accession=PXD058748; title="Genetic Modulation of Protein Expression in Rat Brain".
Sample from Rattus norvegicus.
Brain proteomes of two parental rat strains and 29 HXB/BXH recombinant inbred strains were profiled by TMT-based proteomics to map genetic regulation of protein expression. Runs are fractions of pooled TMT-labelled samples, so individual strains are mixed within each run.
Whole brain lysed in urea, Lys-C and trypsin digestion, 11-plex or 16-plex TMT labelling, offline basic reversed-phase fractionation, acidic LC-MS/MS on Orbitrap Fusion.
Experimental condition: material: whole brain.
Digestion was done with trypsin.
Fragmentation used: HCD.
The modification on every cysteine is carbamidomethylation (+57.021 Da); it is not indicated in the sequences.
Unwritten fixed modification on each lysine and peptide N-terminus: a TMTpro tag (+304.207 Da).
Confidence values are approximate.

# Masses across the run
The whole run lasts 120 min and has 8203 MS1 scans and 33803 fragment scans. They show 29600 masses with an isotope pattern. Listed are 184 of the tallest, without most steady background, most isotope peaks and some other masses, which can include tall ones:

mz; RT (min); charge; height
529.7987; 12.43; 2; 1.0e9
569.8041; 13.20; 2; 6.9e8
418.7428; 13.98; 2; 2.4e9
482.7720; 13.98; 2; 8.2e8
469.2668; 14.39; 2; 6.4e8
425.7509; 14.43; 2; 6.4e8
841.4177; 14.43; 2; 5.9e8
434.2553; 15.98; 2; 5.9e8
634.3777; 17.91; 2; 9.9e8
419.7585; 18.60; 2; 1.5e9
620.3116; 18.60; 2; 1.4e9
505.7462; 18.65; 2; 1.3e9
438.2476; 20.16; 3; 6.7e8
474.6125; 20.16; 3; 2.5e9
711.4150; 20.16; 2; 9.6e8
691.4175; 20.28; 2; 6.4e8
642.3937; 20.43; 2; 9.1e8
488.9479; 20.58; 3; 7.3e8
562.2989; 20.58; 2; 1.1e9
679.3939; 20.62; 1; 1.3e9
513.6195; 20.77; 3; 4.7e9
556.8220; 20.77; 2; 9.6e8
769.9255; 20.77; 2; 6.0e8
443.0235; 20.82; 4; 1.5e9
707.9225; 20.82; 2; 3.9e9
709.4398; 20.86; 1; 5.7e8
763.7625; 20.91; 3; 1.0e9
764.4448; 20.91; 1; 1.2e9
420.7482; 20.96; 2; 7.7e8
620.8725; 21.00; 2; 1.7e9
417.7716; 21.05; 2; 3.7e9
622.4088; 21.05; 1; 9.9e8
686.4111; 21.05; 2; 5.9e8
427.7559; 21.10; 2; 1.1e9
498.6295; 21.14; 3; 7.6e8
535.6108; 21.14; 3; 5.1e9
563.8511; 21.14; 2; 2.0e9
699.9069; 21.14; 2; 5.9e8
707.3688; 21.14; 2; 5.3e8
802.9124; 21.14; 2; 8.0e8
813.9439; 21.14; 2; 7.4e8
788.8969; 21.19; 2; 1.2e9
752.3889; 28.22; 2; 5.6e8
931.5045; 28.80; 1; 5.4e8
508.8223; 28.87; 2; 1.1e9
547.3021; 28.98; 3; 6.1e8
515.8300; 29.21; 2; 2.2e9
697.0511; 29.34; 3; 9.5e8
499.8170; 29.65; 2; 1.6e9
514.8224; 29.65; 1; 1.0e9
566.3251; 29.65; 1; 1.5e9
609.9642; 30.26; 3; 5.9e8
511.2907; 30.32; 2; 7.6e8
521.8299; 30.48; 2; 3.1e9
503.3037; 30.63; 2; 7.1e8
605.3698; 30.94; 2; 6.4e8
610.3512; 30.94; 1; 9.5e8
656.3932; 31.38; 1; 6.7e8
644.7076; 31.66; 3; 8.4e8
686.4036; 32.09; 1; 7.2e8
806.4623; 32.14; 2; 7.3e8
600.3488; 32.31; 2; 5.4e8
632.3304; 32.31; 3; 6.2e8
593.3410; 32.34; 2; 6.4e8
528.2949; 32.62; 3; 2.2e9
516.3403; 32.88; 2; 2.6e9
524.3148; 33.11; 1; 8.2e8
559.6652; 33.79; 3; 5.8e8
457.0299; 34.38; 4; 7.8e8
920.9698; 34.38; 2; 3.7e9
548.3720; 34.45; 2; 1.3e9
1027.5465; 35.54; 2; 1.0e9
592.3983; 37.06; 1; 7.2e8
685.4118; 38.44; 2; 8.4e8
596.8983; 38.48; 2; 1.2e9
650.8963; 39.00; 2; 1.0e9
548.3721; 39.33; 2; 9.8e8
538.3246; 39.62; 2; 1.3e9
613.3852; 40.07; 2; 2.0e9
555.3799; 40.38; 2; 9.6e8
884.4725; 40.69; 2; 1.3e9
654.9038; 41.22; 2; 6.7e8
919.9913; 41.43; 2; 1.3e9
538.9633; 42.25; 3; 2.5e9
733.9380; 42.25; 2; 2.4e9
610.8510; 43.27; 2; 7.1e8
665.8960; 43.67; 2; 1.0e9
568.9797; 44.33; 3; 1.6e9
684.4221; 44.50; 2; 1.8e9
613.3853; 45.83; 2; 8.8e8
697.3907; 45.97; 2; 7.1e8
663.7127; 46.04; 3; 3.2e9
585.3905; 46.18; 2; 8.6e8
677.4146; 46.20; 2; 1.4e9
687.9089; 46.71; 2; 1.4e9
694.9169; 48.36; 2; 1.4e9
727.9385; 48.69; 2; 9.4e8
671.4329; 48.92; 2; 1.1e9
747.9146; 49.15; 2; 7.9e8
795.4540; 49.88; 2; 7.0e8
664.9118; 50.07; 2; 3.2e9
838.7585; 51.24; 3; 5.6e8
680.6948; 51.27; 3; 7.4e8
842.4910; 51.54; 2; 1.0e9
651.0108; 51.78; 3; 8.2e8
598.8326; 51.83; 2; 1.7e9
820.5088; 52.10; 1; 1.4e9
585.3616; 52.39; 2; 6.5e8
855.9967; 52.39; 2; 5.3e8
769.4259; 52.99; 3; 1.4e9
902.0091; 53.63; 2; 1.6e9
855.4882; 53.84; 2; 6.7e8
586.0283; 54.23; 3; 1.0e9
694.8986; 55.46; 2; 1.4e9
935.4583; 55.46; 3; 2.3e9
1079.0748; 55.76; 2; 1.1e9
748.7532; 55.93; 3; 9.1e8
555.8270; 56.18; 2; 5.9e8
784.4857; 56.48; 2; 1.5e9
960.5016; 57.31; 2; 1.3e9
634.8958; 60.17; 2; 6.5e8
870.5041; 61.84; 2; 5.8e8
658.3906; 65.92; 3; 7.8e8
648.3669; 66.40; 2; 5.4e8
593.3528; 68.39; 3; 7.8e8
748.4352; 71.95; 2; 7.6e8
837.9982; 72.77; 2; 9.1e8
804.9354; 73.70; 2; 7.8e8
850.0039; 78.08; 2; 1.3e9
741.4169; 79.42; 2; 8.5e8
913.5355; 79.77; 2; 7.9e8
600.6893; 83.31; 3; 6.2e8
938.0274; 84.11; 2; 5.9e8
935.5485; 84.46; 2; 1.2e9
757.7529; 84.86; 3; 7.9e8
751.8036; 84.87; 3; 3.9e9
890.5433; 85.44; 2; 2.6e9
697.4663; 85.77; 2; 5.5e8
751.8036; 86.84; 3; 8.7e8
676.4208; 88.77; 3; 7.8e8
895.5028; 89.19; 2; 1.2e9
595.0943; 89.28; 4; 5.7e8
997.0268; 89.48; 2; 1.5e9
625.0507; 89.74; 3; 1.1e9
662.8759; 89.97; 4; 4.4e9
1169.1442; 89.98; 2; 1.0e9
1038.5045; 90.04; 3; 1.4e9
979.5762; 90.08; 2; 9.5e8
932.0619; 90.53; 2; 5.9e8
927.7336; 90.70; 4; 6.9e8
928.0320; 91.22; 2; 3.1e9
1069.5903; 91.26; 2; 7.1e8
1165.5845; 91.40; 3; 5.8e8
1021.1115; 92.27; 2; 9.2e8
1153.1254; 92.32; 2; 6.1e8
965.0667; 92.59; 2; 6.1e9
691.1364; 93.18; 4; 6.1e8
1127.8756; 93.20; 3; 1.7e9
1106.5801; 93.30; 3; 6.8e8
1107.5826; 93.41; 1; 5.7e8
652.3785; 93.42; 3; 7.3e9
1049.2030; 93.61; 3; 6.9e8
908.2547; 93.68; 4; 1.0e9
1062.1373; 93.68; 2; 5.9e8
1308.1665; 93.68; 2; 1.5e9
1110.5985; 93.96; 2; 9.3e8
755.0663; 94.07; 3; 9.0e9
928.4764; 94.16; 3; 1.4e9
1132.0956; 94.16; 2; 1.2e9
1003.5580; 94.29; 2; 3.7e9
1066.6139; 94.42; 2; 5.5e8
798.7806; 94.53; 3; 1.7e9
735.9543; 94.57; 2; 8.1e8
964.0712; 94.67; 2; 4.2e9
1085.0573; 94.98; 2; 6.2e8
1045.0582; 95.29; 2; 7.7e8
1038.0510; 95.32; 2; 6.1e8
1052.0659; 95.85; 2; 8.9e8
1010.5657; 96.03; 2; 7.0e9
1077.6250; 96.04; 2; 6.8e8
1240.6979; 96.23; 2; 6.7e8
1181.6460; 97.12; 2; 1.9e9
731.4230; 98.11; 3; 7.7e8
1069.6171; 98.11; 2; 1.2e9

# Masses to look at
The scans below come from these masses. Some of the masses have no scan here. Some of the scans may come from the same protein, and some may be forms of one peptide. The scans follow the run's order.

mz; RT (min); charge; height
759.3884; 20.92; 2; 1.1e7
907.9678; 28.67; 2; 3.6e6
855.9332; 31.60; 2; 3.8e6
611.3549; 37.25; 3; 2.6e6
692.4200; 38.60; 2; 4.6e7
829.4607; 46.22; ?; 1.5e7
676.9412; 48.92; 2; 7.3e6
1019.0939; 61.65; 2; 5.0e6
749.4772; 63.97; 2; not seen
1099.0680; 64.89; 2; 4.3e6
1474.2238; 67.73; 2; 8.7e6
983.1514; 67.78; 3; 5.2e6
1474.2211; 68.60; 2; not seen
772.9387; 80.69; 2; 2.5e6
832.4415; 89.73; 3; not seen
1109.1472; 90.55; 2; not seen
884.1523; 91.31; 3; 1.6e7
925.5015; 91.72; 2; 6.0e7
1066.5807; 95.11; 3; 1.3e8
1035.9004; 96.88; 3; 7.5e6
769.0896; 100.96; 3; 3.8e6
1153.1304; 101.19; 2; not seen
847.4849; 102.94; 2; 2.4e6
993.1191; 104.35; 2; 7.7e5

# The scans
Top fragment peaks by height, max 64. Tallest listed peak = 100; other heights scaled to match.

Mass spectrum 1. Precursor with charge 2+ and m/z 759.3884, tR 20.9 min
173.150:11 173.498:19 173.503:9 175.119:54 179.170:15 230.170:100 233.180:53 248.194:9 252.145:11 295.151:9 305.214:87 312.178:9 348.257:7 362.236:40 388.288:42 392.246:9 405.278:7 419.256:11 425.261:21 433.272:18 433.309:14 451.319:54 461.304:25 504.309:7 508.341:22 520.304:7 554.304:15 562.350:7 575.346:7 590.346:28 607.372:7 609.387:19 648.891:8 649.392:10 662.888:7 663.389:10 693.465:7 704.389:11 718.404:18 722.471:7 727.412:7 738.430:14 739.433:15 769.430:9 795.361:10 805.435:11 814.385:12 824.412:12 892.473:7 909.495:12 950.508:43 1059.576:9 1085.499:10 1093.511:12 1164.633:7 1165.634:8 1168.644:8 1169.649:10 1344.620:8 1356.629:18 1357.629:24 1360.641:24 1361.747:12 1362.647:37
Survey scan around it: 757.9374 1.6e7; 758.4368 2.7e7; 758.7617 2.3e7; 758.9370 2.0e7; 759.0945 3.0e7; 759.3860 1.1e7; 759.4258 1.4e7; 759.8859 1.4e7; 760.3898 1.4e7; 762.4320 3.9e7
Candidates, best first:
1. QAAEMEELHR (confidence 99%)
Protein: Protein piccolo (Pclo, Q9JKS6) (or a close relative)
Interpreted peaks: y1 at 175.119, y2-NH3 at 295.151, whole tag at 305.214, y2 at 312.178, a1 at 405.278, y3 at 425.261, b1 at 433.272, b2 at 504.309, y4 at 554.304, b3 at 575.346, b4 at 704.389, y6 at 814.385, y9 at 1085.499, b7 at 1093.511

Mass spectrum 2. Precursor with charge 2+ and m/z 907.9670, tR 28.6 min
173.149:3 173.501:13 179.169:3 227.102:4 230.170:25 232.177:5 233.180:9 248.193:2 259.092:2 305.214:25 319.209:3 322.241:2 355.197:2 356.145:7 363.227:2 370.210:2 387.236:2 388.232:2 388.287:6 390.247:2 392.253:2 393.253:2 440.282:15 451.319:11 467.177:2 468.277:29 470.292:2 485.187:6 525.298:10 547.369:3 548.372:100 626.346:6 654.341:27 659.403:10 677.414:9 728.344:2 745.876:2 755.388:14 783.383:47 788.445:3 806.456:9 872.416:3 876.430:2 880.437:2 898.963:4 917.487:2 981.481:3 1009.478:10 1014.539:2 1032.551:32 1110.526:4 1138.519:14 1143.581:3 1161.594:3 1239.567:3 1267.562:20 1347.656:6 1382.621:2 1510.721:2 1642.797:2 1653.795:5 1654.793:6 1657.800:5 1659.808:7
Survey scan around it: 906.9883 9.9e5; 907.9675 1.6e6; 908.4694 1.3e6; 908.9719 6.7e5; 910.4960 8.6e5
Candidates, best first:
1. YGEEPEEEPK (confidence 99%)
Protein: Adhesion G protein-coupled receptor B2 (Adgrb2, D3ZN99)
Interpreted peaks: internal-EP at 227.102, internal-EE at 259.092, whole tag at 305.214, internal-EEP at 356.145, a1 at 440.282, y1 at 451.319, b1 at 468.277, internal-EEPE at 485.187, b2 at 525.298, y2 at 548.372, a3 at 626.346, b3 at 654.341, y3-H2O at 659.403, y3 at 677.414, a4 at 755.388, b4 at 783.383, y4-H2O at 788.445, y4 at 806.456, b5 at 880.437, prec-H2O++ at 898.963, y5-H2O at 917.487, a6 at 981.481, b6 at 1009.478, y6-H2O at 1014.539, y6 at 1032.551, a7 at 1110.526, b7 at 1138.519, y7-H2O at 1143.581, y7 at 1161.594, a8 at 1239.567, b8 at 1267.562, y9 at 1347.656

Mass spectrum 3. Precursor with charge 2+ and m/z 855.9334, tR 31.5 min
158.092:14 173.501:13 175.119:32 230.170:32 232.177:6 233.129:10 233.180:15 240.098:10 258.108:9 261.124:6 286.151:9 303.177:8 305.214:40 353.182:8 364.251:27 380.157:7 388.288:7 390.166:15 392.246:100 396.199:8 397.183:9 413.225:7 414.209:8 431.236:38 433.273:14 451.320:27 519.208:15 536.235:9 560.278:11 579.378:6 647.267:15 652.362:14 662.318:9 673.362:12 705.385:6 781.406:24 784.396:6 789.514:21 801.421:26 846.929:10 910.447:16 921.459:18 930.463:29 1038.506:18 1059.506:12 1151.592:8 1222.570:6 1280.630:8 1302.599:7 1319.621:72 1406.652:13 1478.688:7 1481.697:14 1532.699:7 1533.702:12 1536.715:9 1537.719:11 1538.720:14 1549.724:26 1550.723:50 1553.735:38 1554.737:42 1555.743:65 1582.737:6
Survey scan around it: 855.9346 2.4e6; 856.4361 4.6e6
Candidates, best first:
1. SPYEEQLEQQR (confidence 99%)
Protein: Golgi integral membrane protein 4 (Golim4, Q5BJK8)
Interpreted peaks: y1-NH3 at 158.092, y1 at 175.119, internal-PY-CO at 233.129, internal-EQ-H2O at 240.098, internal-EQ at 258.108, internal-PY at 261.124, y2-NH3 at 286.151, y2 at 303.177, whole tag at 305.214, a1 at 364.251, internal-PYE at 390.166, b1 at 392.246, y3-H2O at 413.225, y3-NH3 at 414.209, y3 at 431.236, internal-PYEE at 519.208, y4 at 560.278, internal-PYEEQ at 647.267, b3 at 652.362, y5 at 673.362, b4 at 781.406, y6-NH3 at 784.396, y6 at 801.421, prec-H2O++ at 846.929, b5 at 910.447, y7 at 930.463, b6 at 1038.506, y8 at 1059.506, b7 at 1151.592, y9 at 1222.570, b8 at 1280.630, y10-NH3 at 1302.599, y10 at 1319.621

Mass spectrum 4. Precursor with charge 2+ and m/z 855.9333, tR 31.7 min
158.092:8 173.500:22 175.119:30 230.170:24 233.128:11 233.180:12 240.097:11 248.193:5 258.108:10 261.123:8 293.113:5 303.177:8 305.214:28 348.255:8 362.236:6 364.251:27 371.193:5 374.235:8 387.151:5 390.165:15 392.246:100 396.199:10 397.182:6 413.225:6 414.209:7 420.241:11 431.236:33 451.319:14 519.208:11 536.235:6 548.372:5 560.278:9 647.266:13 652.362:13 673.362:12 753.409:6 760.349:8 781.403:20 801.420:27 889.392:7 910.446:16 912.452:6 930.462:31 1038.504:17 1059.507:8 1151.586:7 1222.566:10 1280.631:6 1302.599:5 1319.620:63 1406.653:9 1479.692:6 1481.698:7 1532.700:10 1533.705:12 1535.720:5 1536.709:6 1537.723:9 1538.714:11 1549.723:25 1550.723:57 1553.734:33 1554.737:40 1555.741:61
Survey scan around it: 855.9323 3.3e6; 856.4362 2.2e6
The same precursor as scan 3 and at about the same time. Shared peaks include scan 3's y3, y4, y5, y6, y7, y8, y9 and y10.
Candidates, best first:
1. SPYEEQLEQQR (confidence 99%)
Protein: Golgi integral membrane protein 4 (Golim4, Q5BJK8)
Interpreted peaks: y1-NH3 at 158.092, y1 at 175.119, internal-PY-CO at 233.128, internal-EQ-H2O at 240.097, internal-EQ at 258.108, internal-PY at 261.123, internal-YE at 293.113, y2 at 303.177, whole tag at 305.214, a1 at 364.251, internal-EQL at 371.193, internal-EEQ at 387.151, internal-PYE at 390.165, b1 at 392.246, y3-H2O at 413.225, y3-NH3 at 414.209, y3 at 431.236, internal-PYEE at 519.208, y4 at 560.278, internal-PYEEQ at 647.266, b3 at 652.362, y5 at 673.362, a4 at 753.409, internal-PYEEQL at 760.349, b4 at 781.403, y6 at 801.420, b5 at 910.446, y7-H2O at 912.452, y7 at 930.462, b6 at 1038.504, y8 at 1059.507, b7 at 1151.586, y9 at 1222.566, b8 at 1280.631, y10-NH3 at 1302.599, y10 at 1319.620

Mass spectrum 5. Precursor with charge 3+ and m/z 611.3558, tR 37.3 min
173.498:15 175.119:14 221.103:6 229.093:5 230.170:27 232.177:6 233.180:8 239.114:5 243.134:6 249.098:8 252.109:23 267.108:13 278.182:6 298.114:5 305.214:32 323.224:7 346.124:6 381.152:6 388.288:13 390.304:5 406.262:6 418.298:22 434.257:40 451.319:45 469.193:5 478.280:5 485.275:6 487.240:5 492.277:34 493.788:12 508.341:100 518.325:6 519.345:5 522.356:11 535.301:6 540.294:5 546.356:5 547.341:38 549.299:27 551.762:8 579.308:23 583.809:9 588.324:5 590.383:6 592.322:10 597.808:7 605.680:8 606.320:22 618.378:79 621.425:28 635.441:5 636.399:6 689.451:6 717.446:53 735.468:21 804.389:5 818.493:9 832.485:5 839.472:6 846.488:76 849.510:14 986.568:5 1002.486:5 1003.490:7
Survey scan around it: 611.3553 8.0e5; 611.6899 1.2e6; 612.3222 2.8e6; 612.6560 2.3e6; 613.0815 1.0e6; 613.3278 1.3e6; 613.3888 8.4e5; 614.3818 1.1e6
Candidates, best first:
1. EIAVEHNNLGK (confidence 99%)
Protein: Semaphorin 6D (Sema6d, A0A0G2JZC4)
Interpreted peaks: internal-NN at 229.093, internal-EH-CO at 239.114, internal-EH-H2O at 249.098, internal-HN at 252.109, internal-EH at 267.108, whole tag at 305.214, internal-EHN at 381.152, a1 at 406.262, b1 at 434.257, y1 at 451.319, y6-NH3++ at 485.275, b6++ at 492.277, y6++ at 493.788, y2 at 508.341, a2 at 519.345, b7-H2O++ at 540.294, b2 at 547.341, b7++ at 549.299, a3 at 590.383, b8-NH3++ at 597.808, prec-NH3+++ at 605.680, b8++ at 606.320, b3 at 618.378, y3 at 621.425, a4 at 689.451, b4 at 717.446, y4 at 735.468, a5 at 818.493, y5-NH3 at 832.485, b5 at 846.488, y5 at 849.510, y6 at 986.568

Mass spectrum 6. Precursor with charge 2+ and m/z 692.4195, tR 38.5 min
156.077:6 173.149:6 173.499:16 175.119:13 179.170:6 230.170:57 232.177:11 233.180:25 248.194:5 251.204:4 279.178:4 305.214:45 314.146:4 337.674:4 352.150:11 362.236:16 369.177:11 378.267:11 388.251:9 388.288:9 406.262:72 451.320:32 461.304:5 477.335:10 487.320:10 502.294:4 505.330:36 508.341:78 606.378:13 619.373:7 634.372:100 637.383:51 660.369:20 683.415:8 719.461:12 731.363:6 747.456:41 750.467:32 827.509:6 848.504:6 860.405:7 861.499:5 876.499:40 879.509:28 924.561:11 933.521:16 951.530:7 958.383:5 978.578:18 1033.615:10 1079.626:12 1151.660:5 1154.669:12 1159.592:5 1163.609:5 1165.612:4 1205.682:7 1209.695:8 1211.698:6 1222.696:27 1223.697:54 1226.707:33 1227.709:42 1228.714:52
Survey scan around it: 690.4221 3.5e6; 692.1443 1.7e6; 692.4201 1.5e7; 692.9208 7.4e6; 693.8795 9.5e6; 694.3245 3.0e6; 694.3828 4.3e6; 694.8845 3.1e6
Candidates, best first:
1. TVEIEGK (confidence 99%)
Protein: Ras-related protein Rab-13 (Rab13, P35286)
Interpreted peaks: whole tag at 305.214, a1 at 378.267, b1 at 406.262, y1 at 451.320, a2 at 477.335, b2-H2O at 487.320, b2 at 505.330, y2 at 508.341, a3 at 606.378, y3-H2O at 619.373, b3 at 634.372, y3 at 637.383, prec-H2O++ at 683.415, a4 at 719.461, b4 at 747.456, y4 at 750.467, a5 at 848.504, y5-H2O at 861.499, b5 at 876.499, y5 at 879.509, b6 at 933.521, y6 at 978.578

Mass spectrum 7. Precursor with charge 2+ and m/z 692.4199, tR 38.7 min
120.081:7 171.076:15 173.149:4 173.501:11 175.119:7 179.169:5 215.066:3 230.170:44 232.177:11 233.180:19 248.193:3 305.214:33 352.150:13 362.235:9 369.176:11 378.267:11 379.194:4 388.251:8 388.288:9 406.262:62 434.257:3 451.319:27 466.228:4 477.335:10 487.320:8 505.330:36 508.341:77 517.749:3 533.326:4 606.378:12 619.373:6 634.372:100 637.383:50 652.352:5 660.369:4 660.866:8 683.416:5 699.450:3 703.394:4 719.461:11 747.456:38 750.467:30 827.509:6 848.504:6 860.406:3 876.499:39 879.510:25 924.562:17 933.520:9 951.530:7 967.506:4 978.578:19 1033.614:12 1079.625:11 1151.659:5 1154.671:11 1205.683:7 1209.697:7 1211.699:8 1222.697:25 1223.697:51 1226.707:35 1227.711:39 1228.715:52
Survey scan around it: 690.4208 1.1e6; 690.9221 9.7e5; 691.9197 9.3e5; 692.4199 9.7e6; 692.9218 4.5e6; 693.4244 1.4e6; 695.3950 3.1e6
Same precursor as scan 6 and at about the same time. Shared peaks include that scan's b5, b6, y1, y2, y3, y4, y5 and y6.
Candidates, best first:
1. TVEIEGK (confidence 99%)
Protein: Ras-related protein Rab-13 (Rab13, P35286)
Interpreted peaks: whole tag at 305.214, a1 at 378.267, b1 at 406.262, y1 at 451.319, a2 at 477.335, b2-H2O at 487.320, b2 at 505.330, y2 at 508.341, a3 at 606.378, y3-H2O at 619.373, b3 at 634.372, y3 at 637.383, prec-H2O++ at 683.416, a4 at 719.461, b4 at 747.456, y4 at 750.467, a5 at 848.504, b5 at 876.499, y5 at 879.510, b6 at 933.520, y6 at 978.578

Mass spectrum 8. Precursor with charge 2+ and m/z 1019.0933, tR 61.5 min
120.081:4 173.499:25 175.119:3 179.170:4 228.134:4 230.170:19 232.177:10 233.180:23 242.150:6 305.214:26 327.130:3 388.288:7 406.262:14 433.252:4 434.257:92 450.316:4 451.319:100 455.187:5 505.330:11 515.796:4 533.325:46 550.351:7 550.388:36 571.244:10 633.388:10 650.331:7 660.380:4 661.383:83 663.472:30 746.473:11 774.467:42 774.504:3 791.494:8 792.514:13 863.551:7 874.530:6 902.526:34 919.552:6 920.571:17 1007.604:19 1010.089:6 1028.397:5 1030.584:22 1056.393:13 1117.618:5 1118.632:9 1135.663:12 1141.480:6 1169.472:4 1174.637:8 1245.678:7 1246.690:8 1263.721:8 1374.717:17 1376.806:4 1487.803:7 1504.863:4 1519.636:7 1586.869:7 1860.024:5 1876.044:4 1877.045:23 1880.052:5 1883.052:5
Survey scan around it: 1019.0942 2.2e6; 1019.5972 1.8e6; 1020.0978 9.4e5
Candidates, best first:
1. EVQLQQSGAELVK (confidence 99%)
Protein: Ig-like domain-containing protein (A0ABK0L7M0)
Interpreted peaks: internal-VQ at 228.134, internal-QL at 242.150, whole tag at 305.214, a1 at 406.262, b1 at 434.257, y1 at 451.319, a2 at 505.330, b2 at 533.325, y2 at 550.388, a3 at 633.388, b3 at 661.383, y3 at 663.472, a4 at 746.473, b4 at 774.467, y4-H2O at 774.504, y4 at 792.514, y5 at 863.551, a5 at 874.530, b5 at 902.526, y6 at 920.571, y7 at 1007.604, prec-H2O++ at 1010.089, b6 at 1030.584, b7 at 1117.618, y8-NH3 at 1118.632, y8 at 1135.663, b8 at 1174.637, b9 at 1245.678, y9-NH3 at 1246.690, y9 at 1263.721, b10 at 1374.717, y10 at 1376.806, b11 at 1487.803, y11 at 1504.863, b12 at 1586.869

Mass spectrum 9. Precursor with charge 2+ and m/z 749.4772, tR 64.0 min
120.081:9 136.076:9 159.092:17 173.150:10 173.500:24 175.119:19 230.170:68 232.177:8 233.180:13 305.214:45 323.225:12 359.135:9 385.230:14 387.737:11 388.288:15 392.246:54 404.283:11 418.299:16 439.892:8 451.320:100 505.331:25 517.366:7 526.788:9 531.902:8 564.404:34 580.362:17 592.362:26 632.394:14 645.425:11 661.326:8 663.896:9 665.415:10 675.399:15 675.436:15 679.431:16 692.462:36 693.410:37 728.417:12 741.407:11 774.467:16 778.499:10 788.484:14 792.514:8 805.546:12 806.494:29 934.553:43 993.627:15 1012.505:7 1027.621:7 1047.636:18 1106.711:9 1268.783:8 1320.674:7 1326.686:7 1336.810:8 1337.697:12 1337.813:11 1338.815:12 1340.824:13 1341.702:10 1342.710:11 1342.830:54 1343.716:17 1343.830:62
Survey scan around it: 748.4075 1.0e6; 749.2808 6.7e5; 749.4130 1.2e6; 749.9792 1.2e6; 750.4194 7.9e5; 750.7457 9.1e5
Candidates, best first:
1. SISTIQLK (confidence 99%)
Protein: Zinc transporter ZIP12 (Slc39a12, A0ABK0LAK9)
Interpreted peaks: whole tag at 305.214, b1 at 392.246, y1 at 451.320, b2 at 505.331, y2 at 564.404, b3 at 592.362, a4 at 665.415, b4-H2O at 675.399, y3-NH3 at 675.436, y3 at 692.462, b4 at 693.410, a5 at 778.499, b5-H2O at 788.484, y4 at 805.546, b5 at 806.494, b6 at 934.553, y6 at 993.627, b7 at 1047.636, y7 at 1106.711

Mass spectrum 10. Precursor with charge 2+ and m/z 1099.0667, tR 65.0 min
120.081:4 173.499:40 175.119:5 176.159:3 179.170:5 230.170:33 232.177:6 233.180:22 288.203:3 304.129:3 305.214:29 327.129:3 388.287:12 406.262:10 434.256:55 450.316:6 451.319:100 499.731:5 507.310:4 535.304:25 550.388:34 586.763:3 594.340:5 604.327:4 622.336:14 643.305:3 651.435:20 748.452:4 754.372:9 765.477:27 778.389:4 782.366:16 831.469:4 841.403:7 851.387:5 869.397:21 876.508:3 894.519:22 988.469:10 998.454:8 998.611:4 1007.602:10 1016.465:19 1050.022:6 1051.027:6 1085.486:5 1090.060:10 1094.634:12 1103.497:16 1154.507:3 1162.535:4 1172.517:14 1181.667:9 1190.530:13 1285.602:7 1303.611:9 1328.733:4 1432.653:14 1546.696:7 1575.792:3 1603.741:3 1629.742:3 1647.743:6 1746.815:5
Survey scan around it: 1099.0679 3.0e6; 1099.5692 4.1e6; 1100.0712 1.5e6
Candidates, best first:
1. ETSCSFSSLENTVK (confidence 99%)
Protein: Interactor protein for cytohesin exchange factors 1 (Ipcef1, Q80VL0)
Interpreted peaks: imm. F at 120.081, whole tag at 305.214, a1 at 406.262, b1 at 434.256, y1 at 451.319, a2 at 507.310, b2 at 535.304, y2 at 550.388, a3 at 594.340, b3-H2O at 604.327, b3 at 622.336, y3 at 651.435, y4-NH3 at 748.452, a4 at 754.372, y4 at 765.477, b4 at 782.366, a5 at 841.403, b5-H2O at 851.387, b5 at 869.397, y5-H2O at 876.508, y5 at 894.519, a6 at 988.469, b6-H2O at 998.454, y6 at 1007.602, b6 at 1016.465, b7-H2O at 1085.486, prec-H2O++ at 1090.060, y7 at 1094.634, b7 at 1103.497, a8 at 1162.535, b8-H2O at 1172.517, y8 at 1181.667, b8 at 1190.530, b9-H2O at 1285.602, b9 at 1303.611, y9 at 1328.733, b10 at 1432.653, b11 at 1546.696, y11 at 1575.792, b12-H2O at 1629.742, b12 at 1647.743, b13 at 1746.815

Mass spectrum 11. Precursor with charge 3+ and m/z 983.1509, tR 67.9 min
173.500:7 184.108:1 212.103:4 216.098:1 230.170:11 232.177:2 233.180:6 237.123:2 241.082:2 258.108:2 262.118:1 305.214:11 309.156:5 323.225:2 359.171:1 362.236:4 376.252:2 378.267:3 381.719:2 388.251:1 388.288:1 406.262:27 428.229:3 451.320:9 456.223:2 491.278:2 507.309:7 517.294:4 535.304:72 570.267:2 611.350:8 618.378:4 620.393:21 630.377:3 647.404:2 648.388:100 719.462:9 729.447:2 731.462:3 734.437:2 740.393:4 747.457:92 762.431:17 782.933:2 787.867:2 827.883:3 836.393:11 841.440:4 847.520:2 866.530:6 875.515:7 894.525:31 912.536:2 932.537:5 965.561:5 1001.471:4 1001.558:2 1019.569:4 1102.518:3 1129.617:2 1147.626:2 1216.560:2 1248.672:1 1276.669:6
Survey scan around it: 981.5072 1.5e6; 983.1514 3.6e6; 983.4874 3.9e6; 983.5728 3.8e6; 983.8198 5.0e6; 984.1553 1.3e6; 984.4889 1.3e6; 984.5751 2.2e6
Candidates, best first:
1. TELNLGSQEPPNFNTCTECK (confidence 99%)
Protein: Protein piccolo (Pclo, Q9JKS6)
Interpreted peaks: internal-PN-CO at 184.108, internal-PN at 212.103, internal-SQ at 216.098, internal-QE at 258.108, internal-NF at 262.118, whole tag at 305.214, internal-PPN at 309.156, internal-PNF at 359.171, a1 at 378.267, b1 at 406.262, y1 at 451.320, internal-PPNF at 456.223, a2 at 507.309, b2-H2O at 517.294, b2 at 535.304, internal-PPNFN at 570.267, y2 at 611.350, a3 at 620.393, b3-H2O at 630.377, b3 at 648.388, a4 at 734.437, y3 at 740.393, b4 at 762.431, y10++ at 787.867, y11-NH3++ at 827.883, y11++ at 836.393, y4 at 841.440, a5 at 847.520, b5 at 875.515, b6 at 932.537, y5 at 1001.471, b7-H2O at 1001.558, b7 at 1019.569, y6 at 1102.518, b8-H2O at 1129.617, b8 at 1147.626, y7 at 1216.560, a9 at 1248.672, b9 at 1276.669

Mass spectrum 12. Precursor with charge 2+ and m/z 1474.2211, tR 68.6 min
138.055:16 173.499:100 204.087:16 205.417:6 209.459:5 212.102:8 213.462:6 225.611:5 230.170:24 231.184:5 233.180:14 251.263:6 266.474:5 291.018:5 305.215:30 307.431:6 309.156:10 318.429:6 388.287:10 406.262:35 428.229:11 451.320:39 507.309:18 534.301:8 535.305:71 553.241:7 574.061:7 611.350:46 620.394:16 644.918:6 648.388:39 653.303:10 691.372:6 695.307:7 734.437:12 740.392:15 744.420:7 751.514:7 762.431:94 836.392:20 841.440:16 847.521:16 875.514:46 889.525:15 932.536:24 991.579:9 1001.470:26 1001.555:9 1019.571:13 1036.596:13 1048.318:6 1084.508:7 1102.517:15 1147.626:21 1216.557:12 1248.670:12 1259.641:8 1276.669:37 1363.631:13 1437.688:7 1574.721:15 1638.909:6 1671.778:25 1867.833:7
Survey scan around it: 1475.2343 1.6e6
The same neutral mass as scan 11, at another charge. Shared peaks include scan 11's y1, y2, y3, y4, y5, y6, y7 and y11++.
Candidates, best first:
1. TELNLGSQEPPNFNTCTECK (confidence 99%)
Protein: Protein piccolo (Pclo, Q9JKS6)
Interpreted peaks: internal-PN at 212.102, whole tag at 305.215, internal-PPN at 309.156, b1 at 406.262, y1 at 451.320, a2 at 507.309, b2 at 535.305, y2 at 611.350, a3 at 620.394, b3 at 648.388, a4 at 734.437, y3 at 740.392, b4-H2O at 744.420, b4 at 762.431, y11++ at 836.392, y4 at 841.440, a5 at 847.521, b5 at 875.514, b6 at 932.536, a7 at 991.579, y5 at 1001.470, b7-H2O at 1001.555, b7 at 1019.571, y6-H2O at 1084.508, y6 at 1102.517, b8 at 1147.626, y7 at 1216.557, a9 at 1248.670, b9-NH3 at 1259.641, b9 at 1276.669, y8 at 1363.631, y10 at 1574.721, y11 at 1671.778

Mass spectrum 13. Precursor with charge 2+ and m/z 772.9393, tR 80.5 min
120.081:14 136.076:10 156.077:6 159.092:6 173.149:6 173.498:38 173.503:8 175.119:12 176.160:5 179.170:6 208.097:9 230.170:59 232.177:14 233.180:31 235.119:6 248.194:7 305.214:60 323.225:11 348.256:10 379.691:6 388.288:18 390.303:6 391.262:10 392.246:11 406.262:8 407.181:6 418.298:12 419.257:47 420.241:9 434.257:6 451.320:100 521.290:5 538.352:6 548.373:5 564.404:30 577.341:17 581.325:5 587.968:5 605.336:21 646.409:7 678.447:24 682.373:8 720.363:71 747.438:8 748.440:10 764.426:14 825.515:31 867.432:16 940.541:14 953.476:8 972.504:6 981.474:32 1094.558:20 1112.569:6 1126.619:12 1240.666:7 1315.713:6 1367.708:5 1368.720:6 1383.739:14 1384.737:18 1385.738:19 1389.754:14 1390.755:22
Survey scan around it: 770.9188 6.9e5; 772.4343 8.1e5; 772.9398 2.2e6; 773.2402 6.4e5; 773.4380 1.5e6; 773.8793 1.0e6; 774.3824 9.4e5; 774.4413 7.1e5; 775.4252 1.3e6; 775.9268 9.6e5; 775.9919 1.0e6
Candidates, best first:
1. NWDFNLK (confidence 99%)
Protein: Rho GTPase activating protein 25 (Arhgap25, D3ZGL1)
Interpreted peaks: imm. F at 120.081, imm. W at 159.092, whole tag at 305.214, a1 at 391.262, b1 at 419.257, y1 at 451.320, y2 at 564.404, a2 at 577.341, b2 at 605.336, y3 at 678.447, b3 at 720.363, prec-NH3++ at 764.426, y4 at 825.515, b4 at 867.432, y5 at 940.541, a5 at 953.476, b5 at 981.474, b6 at 1094.558, y6 at 1126.619

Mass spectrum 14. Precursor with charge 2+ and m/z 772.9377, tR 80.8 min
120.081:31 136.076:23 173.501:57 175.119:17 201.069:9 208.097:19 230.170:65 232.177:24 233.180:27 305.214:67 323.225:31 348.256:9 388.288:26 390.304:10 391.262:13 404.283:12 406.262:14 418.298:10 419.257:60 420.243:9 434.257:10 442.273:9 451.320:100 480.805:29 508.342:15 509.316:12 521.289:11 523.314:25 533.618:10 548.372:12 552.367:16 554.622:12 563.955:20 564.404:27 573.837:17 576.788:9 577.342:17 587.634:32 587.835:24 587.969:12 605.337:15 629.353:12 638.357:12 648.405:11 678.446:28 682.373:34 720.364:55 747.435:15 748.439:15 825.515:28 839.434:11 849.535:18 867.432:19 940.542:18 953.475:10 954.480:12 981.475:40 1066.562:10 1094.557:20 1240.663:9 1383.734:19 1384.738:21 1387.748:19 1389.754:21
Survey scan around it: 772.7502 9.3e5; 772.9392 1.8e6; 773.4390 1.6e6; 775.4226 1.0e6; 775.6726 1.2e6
The same precursor as scan 13 and at about the same time. Shared peaks include scan 13's b4, b5, b6, y1, y2, y3, y4 and y5.
Candidates, best first:
1. NWDFNLK (confidence 99%)
Protein: Rho GTPase activating protein 25 (Arhgap25, D3ZGL1)
Interpreted peaks: imm. F at 120.081, whole tag at 305.214, a1 at 391.262, b1 at 419.257, y1 at 451.320, y2 at 564.404, a2 at 577.342, b2 at 605.337, y3 at 678.446, b3 at 720.364, y4 at 825.515, a4 at 839.434, b4 at 867.432, y5 at 940.542, a5 at 953.475, b5 at 981.475, a6 at 1066.562, b6 at 1094.557

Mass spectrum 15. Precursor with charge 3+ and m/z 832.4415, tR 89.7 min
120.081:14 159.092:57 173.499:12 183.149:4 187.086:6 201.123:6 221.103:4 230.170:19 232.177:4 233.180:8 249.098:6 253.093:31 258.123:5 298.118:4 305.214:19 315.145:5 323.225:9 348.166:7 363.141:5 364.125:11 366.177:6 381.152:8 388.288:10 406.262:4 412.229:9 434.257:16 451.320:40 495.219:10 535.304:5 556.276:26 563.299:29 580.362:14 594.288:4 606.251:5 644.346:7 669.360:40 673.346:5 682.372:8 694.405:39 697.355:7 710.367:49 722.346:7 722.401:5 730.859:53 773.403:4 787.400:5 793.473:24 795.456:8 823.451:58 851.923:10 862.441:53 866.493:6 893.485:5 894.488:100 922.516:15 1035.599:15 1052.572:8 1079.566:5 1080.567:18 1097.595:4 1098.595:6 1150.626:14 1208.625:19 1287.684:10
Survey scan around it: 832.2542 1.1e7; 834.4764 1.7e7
Candidates, best first:
1. EEFLAWQHDLEVNEK (confidence 99%)
Protein: 5'-AMP-activated protein kinase subunit beta-1 (Prkab1, P80386)
Interpreted peaks: imm. F at 120.081, imm. W at 159.092, internal-HD at 253.093, internal-AW at 258.123, whole tag at 305.214, internal-WQ at 315.145, internal-HDL at 366.177, internal-QHD at 381.152, a1 at 406.262, b1 at 434.257, y1 at 451.320, internal-HDLE at 495.219, a2 at 535.304, b2 at 563.299, y2 at 580.362, y8++ at 644.346, b8++ at 673.346, a3 at 682.372, y3 at 694.405, b3 at 710.367, b9-NH3++ at 722.346, b9++ at 730.859, b10++ at 787.400, y4 at 793.473, a4 at 795.456, b4 at 823.451, b11++ at 851.923, a5 at 866.493, b5 at 894.488, y5 at 922.516, y6 at 1035.599, a6 at 1052.572, b6 at 1080.567, y7 at 1150.626, b7 at 1208.625, y8 at 1287.684

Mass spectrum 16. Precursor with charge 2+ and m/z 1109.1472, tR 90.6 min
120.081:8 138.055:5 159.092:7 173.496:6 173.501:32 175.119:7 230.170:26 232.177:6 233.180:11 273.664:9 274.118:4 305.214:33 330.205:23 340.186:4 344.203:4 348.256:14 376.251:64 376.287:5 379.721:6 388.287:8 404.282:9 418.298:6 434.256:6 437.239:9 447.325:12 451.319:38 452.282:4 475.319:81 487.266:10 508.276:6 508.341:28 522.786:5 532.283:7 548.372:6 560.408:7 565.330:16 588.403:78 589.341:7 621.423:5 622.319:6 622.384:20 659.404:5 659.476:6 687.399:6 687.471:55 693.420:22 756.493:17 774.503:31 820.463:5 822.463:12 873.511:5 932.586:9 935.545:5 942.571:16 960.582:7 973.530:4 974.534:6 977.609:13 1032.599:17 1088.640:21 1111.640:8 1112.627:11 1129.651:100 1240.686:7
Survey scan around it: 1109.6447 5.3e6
Candidates, best first:
1. AVIVSWQPPLEANGK (confidence 99%)
Protein: Netrin receptor DCC (Dcc, Q63155)
Interpreted peaks: imm. W at 159.092, internal-SW at 274.118, whole tag at 305.214, internal-PLE at 340.186, a1 at 348.256, b1 at 376.251, internal-PPLE at 437.239, a2 at 447.325, y1 at 451.319, b2 at 475.319, internal-PPLEA at 508.276, y2 at 508.341, a3 at 560.408, y8++ at 565.330, b3 at 588.403, internal-PPLEAN at 622.319, y3 at 622.384, a4 at 659.476, b4 at 687.471, y4 at 693.420, b5-H2O at 756.493, b5 at 774.503, y5 at 822.463, a6 at 932.586, y6 at 935.545, b6-H2O at 942.571, b6 at 960.582, y7 at 1032.599, b7 at 1088.640, y8-H2O at 1111.640, y8-NH3 at 1112.627, y8 at 1129.651, y9-NH3 at 1240.686

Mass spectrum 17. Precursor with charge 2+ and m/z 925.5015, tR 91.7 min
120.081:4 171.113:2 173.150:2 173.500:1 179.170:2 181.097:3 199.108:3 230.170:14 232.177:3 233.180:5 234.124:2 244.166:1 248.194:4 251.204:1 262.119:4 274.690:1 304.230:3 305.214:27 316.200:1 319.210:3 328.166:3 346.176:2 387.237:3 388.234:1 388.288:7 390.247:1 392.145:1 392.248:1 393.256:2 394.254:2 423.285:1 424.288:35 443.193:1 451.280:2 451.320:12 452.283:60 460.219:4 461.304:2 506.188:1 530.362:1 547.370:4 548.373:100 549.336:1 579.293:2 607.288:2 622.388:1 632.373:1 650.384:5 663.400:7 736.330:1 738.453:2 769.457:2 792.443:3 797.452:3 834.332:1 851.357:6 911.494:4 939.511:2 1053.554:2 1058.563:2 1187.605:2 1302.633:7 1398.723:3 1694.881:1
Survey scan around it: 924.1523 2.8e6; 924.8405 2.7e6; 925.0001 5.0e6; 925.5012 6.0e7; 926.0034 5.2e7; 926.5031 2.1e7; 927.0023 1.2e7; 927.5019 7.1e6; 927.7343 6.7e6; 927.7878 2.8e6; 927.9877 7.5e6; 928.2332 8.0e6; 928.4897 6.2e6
Candidates, best first:
1. FPTFNFEDPK (confidence 99%)
Protein: ATP synthase peripheral stalk subunit F6, mitochondrial (Atp5pf, P21571)
Interpreted peaks: imm. F at 120.081, internal-PT-CO at 171.113, internal-PT-H2O at 181.097, internal-PT at 199.108, internal-FN-CO at 234.124, internal-FN at 262.119, whole tag at 305.214, internal-PTF-H2O at 328.166, internal-PTF at 346.176, internal-FED at 392.145, a1 at 424.288, y1 at 451.320, b1 at 452.283, internal-PTFN at 460.219, internal-NFED at 506.188, y2-H2O at 530.362, y2 at 548.373, b2 at 549.336, internal-PTFNF at 607.288, a3 at 622.388, b3-H2O at 632.373, b3 at 650.384, y3 at 663.400, internal-PTFNFE at 736.330, a4 at 769.457, y4 at 792.443, b4 at 797.452, b5 at 911.494, y5 at 939.511, y6 at 1053.554, b6 at 1058.563, b7 at 1187.605, b8 at 1302.633, y9 at 1398.723

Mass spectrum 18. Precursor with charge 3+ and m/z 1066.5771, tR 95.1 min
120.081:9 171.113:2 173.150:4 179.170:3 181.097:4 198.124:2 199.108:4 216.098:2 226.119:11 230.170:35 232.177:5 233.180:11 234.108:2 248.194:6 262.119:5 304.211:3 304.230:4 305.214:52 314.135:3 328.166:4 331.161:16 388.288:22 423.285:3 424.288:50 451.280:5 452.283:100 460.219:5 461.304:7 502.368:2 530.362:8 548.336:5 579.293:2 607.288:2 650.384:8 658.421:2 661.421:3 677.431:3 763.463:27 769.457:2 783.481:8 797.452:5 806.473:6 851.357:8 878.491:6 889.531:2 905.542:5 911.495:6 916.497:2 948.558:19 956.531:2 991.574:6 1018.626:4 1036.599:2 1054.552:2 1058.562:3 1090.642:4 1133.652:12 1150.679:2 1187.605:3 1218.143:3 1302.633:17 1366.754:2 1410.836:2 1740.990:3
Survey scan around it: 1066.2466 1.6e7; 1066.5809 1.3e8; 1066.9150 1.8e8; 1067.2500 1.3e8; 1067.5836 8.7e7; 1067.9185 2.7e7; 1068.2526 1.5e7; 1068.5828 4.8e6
Relative to scan 17, this peptide measures about 1347.72 Da heavier. The peaks in common include scan 17's b1, b3, b4, b5, b6, b7 and b8.
Candidates, best first:
1. FPTFNFEDPKFEVLDKPQS (confidence 99%)
Protein: ATP synthase peripheral stalk subunit F6, mitochondrial (Atp5pf, P21571)
Interpreted peaks: imm. F at 120.081, internal-PT-CO at 171.113, internal-PT-H2O at 181.097, internal-PQ-CO at 198.124, internal-PT at 199.108, y2-H2O at 216.098, internal-PQ at 226.119, y2 at 234.108, internal-FN at 262.119, whole tag at 305.214, y3-NH3 at 314.135, y3 at 331.161, a1 at 424.288, b1 at 452.283, internal-PTFN at 460.219, internal-PK-CO at 502.368, internal-PK at 530.362, internal-DK at 548.336, internal-PTFNF at 607.288, b3 at 650.384, internal-KPQ at 658.421, internal-LDK at 661.421, internal-PKF at 677.431, y4 at 763.463, a4 at 769.457, b4 at 797.452, internal-PKFE at 806.473, y5 at 878.491, internal-PKFEV at 905.542, b5 at 911.495, b10++ at 916.497, y11++ at 948.558, y6 at 991.574, internal-PKFEVL at 1018.626, b12++ at 1054.552, b6 at 1058.562, y7 at 1090.642, b7 at 1187.605, b15++ at 1218.143, b8 at 1302.633, y9 at 1366.754

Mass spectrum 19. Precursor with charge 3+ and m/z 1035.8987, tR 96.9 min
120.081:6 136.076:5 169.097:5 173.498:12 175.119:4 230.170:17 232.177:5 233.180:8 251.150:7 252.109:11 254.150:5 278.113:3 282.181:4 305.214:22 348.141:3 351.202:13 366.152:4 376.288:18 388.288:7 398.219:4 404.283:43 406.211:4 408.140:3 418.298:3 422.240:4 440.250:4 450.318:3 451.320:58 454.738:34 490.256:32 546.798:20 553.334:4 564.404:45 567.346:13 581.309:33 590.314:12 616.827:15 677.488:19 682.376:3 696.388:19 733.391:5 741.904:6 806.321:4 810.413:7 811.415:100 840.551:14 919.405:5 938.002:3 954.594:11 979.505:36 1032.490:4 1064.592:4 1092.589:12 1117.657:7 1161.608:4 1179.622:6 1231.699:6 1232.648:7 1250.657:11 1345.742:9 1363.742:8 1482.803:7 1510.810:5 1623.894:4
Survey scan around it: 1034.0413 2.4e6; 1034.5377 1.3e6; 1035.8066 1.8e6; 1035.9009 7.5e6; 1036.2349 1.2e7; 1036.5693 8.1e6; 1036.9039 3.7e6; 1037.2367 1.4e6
Candidates, best first:
1. VYEDPALSAIFLHNNYNYILK (confidence 99%)
Protein: Exocyst complex component 7 (Exoc7, O54922)
Interpreted peaks: imm. F at 120.081, imm. Y at 136.076, internal-PA at 169.097, internal-LH at 251.150, internal-HN at 252.109, internal-NY at 278.113, internal-PAL at 282.181, whole tag at 305.214, internal-HNN at 366.152, a1 at 376.288, internal-FLH at 398.219, b1 at 404.283, internal-YED at 408.140, internal-PALSA at 440.250, y1 at 451.320, internal-PALSAI at 553.334, y2 at 564.404, b2 at 567.346, y3 at 677.488, b3 at 696.388, y9-NH3++ at 733.391, y9++ at 741.904, b4 at 811.415, y4 at 840.551, b14++ at 938.002, y5 at 954.594, b6 at 979.505, a7 at 1064.592, b7 at 1092.589, y6 at 1117.657, b8-H2O at 1161.608, b8 at 1179.622, y7 at 1231.699, b9-H2O at 1232.648, b9 at 1250.657, y8 at 1345.742, b10 at 1363.742, y9 at 1482.803, b11 at 1510.810, b12 at 1623.894

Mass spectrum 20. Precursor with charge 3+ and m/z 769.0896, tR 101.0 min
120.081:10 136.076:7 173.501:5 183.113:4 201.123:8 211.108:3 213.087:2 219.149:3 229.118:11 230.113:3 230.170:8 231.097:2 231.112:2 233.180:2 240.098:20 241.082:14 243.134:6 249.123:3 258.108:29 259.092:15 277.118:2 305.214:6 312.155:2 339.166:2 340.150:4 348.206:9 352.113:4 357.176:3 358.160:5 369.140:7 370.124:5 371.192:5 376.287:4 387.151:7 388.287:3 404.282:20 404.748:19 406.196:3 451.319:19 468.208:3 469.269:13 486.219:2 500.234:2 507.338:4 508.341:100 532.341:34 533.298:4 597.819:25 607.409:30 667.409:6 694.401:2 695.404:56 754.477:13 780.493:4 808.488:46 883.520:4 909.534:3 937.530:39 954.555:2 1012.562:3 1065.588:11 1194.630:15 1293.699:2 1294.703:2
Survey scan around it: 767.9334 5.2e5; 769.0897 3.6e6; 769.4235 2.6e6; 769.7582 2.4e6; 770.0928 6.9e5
Candidates, best first:
1. VQYLEQEVEEFVGK (confidence 99%)
Protein: BAG cochaperone 4 (Bag4, A0ABZ3NN99)
Interpreted peaks: imm. F at 120.081, imm. Y at 136.076, internal-EV-CO at 201.123, internal-EV-H2O at 211.108, internal-EV at 229.118, internal-EQ-CO at 230.113, internal-EE-CO at 231.097, internal-EQ-H2O at 240.098, internal-EE-H2O at 241.082, internal-LE at 243.134, internal-EF-CO at 249.123, internal-EQ at 258.108, internal-EE at 259.092, internal-EF at 277.118, whole tag at 305.214, internal-QEV-H2O at 339.166, internal-EVE-H2O at 340.150, internal-QEV at 357.176, internal-EVE at 358.160, internal-EQE-H2O at 369.140, internal-LEQ at 371.192, a1 at 376.287, internal-EQE at 387.151, b1 at 404.282, internal-YLE at 406.196, y1 at 451.319, internal-EQEV at 486.219, internal-LEQE at 500.234, y2 at 508.341, b2 at 532.341, y3 at 607.409, a3 at 667.409, b3 at 695.404, y4 at 754.477, a4 at 780.493, b4 at 808.488, y5 at 883.520, a5 at 909.534, b5 at 937.530, y6 at 1012.562, b6 at 1065.588, b7 at 1194.630, b8 at 1293.699, b8 13C at 1294.703

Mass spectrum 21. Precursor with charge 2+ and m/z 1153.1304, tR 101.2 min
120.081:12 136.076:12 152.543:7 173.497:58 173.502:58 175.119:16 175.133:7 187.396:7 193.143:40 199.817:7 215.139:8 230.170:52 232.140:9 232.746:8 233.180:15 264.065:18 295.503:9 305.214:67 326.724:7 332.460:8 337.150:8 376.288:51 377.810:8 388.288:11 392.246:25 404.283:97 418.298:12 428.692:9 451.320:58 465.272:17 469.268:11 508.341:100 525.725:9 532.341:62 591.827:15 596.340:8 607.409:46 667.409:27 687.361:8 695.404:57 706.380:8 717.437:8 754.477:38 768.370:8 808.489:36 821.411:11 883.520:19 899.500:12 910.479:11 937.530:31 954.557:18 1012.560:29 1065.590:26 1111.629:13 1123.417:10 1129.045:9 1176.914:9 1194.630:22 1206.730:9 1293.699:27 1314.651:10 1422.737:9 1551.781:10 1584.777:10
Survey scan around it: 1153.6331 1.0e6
The same neutral mass as scan 20, at another charge and at about the same time. Recurring here: scan 20's b7, b8, y1, y2, y3, y4, y5 and y6.
Candidates, best first:
1. VQYLEQEVEEFVGK (confidence 99%)
Protein: BAG cochaperone 4 (Bag4, A0ABZ3NN99)
Interpreted peaks: imm. F at 120.081, imm. Y at 136.076, whole tag at 305.214, a1 at 376.288, b1 at 404.283, y1 at 451.320, y2 at 508.341, b2 at 532.341, y3 at 607.409, a3 at 667.409, b3 at 695.404, y4 at 754.477, b4 at 808.489, y5 at 883.520, b5 at 937.530, y6 at 1012.560, b6 at 1065.590, y7 at 1111.629, b7 at 1194.630, b8 at 1293.699, b9 at 1422.737, b10 at 1551.781

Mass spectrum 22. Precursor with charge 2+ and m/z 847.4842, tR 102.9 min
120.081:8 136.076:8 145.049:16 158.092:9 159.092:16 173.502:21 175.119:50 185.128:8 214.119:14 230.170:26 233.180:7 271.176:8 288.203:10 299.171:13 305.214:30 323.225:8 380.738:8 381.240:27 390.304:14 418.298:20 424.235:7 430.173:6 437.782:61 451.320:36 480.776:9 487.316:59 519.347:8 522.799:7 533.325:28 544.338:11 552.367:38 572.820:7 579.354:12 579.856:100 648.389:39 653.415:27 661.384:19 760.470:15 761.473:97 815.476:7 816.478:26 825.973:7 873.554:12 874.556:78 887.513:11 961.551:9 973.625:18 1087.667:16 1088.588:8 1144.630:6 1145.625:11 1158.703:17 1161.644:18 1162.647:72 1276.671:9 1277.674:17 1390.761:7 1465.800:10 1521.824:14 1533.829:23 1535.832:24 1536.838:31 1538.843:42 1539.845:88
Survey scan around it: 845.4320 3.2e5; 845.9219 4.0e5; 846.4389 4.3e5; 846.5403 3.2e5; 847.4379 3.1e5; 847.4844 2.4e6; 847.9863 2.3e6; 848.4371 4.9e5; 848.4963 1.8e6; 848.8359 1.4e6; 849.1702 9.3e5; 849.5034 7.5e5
Candidates, best first:
1. LDQWLTTMLLR (confidence 99%)
Protein: Alpha-soluble NSF attachment protein (Napa, P54921) (or a close relative)
Interpreted peaks: y1-NH3 at 158.092, imm. W at 159.092, y1 at 175.119, y2-NH3 at 271.176, y2 at 288.203, whole tag at 305.214, a1 at 390.304, b1 at 418.298, internal-DQW at 430.173, b2 at 533.325, b3 at 661.384, b7-H2O at 1144.630, b7-NH3 at 1145.625, y9 at 1161.644, b7 at 1162.647, y10 at 1276.671

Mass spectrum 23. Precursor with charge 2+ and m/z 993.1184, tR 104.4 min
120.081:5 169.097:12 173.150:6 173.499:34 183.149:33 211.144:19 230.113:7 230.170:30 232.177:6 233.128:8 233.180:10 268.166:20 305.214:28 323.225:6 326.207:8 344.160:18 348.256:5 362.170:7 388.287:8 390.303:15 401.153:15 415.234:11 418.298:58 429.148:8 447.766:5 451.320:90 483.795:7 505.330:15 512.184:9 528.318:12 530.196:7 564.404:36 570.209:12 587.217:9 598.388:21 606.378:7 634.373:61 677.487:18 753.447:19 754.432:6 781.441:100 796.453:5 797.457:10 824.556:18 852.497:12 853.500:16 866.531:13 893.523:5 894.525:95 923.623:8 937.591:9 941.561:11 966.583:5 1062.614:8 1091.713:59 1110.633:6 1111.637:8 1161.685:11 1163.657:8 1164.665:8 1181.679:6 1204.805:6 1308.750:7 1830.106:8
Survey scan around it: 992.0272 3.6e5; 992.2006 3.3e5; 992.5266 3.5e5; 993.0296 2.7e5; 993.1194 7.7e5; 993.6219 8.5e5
Candidates, best first:
1. LSEFIPAVFLLK (confidence 99%)
Protein: WASH complex subunit 5 (Washc5, A0A8I6AFP0)
Interpreted peaks: imm. F at 120.081, internal-PA at 169.097, internal-IP-CO at 183.149, internal-IP at 211.144, internal-PAV at 268.166, whole tag at 305.214, a1 at 390.303, internal-PAVF at 415.234, b1 at 418.298, y1 at 451.320, b2 at 505.330, internal-PAVFL at 528.318, y2 at 564.404, a3 at 606.378, b3 at 634.373, y3 at 677.487, a4 at 753.447, b4 at 781.441, y4 at 824.556, a5 at 866.531, b5 at 894.525, y5 at 923.623, b7 at 1062.614, y7 at 1091.713, b8 at 1161.685, y8 at 1204.805, b9 at 1308.750

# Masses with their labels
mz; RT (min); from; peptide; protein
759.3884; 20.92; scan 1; QAAEMEELHR; Pclo (or a close relative)
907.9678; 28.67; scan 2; YGEEPEEEPK; Adgrb2
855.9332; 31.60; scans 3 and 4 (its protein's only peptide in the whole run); SPYEEQLEQQR; Golim4 (rests on one peptide)
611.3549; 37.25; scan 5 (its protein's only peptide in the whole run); EIAVEHNNLGK; Sema6d (rests on one peptide)
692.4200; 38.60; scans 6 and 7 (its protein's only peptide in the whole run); TVEIEGK; Rab13 (rests on one peptide)
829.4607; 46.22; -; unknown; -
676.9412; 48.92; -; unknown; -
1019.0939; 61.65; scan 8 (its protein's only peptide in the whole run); EVQLQQSGAELVK; Ig-like domain-containing protein (A0ABK0L7M0) (rests on one peptide)
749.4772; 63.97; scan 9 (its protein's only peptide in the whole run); SISTIQLK; Slc39a12 (rests on one peptide)
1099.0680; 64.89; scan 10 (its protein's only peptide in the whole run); ETSCSFSSLENTVK; Ipcef1 (rests on one peptide)
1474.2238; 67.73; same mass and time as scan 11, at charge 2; TELNLGSQEPPNFNTCTECK; Pclo
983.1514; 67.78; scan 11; TELNLGSQEPPNFNTCTECK; Pclo
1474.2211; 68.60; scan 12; TELNLGSQEPPNFNTCTECK; Pclo
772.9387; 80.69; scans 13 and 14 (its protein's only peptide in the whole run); NWDFNLK; Arhgap25 (rests on one peptide)
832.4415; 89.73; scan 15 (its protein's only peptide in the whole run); EEFLAWQHDLEVNEK; Prkab1 (rests on one peptide)
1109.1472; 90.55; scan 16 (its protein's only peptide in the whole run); AVIVSWQPPLEANGK; Dcc (rests on one peptide)
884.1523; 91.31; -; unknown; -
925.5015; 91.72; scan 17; FPTFNFEDPK; Atp5pf
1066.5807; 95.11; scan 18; FPTFNFEDPKFEVLDKPQS; Atp5pf
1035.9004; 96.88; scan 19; VYEDPALSAIFLHNNYNYILK; Exoc7
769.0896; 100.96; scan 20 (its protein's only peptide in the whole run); VQYLEQEVEEFVGK; Bag4 (rests on one peptide)
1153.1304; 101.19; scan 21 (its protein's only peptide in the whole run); VQYLEQEVEEFVGK; Bag4 (rests on one peptide)
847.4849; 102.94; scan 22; LDQWLTTMLLR; Napa (or a close relative)
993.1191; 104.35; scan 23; LSEFIPAVFLLK; Washc5

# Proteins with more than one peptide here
- Scans 1, 11 and 12: 2 peptides of Protein piccolo (Pclo, Q9JKS6). These scans cover residues 1015-1034 and 1791-1800 of its 5085 residues. 1 of the peptides could also come from a close relative.
- Scans 17 and 18: 2 peptides of ATP synthase peripheral stalk subunit F6, mitochondrial (Atp5pf, P21571). These scans cover residues 90-108 of its 108 residues.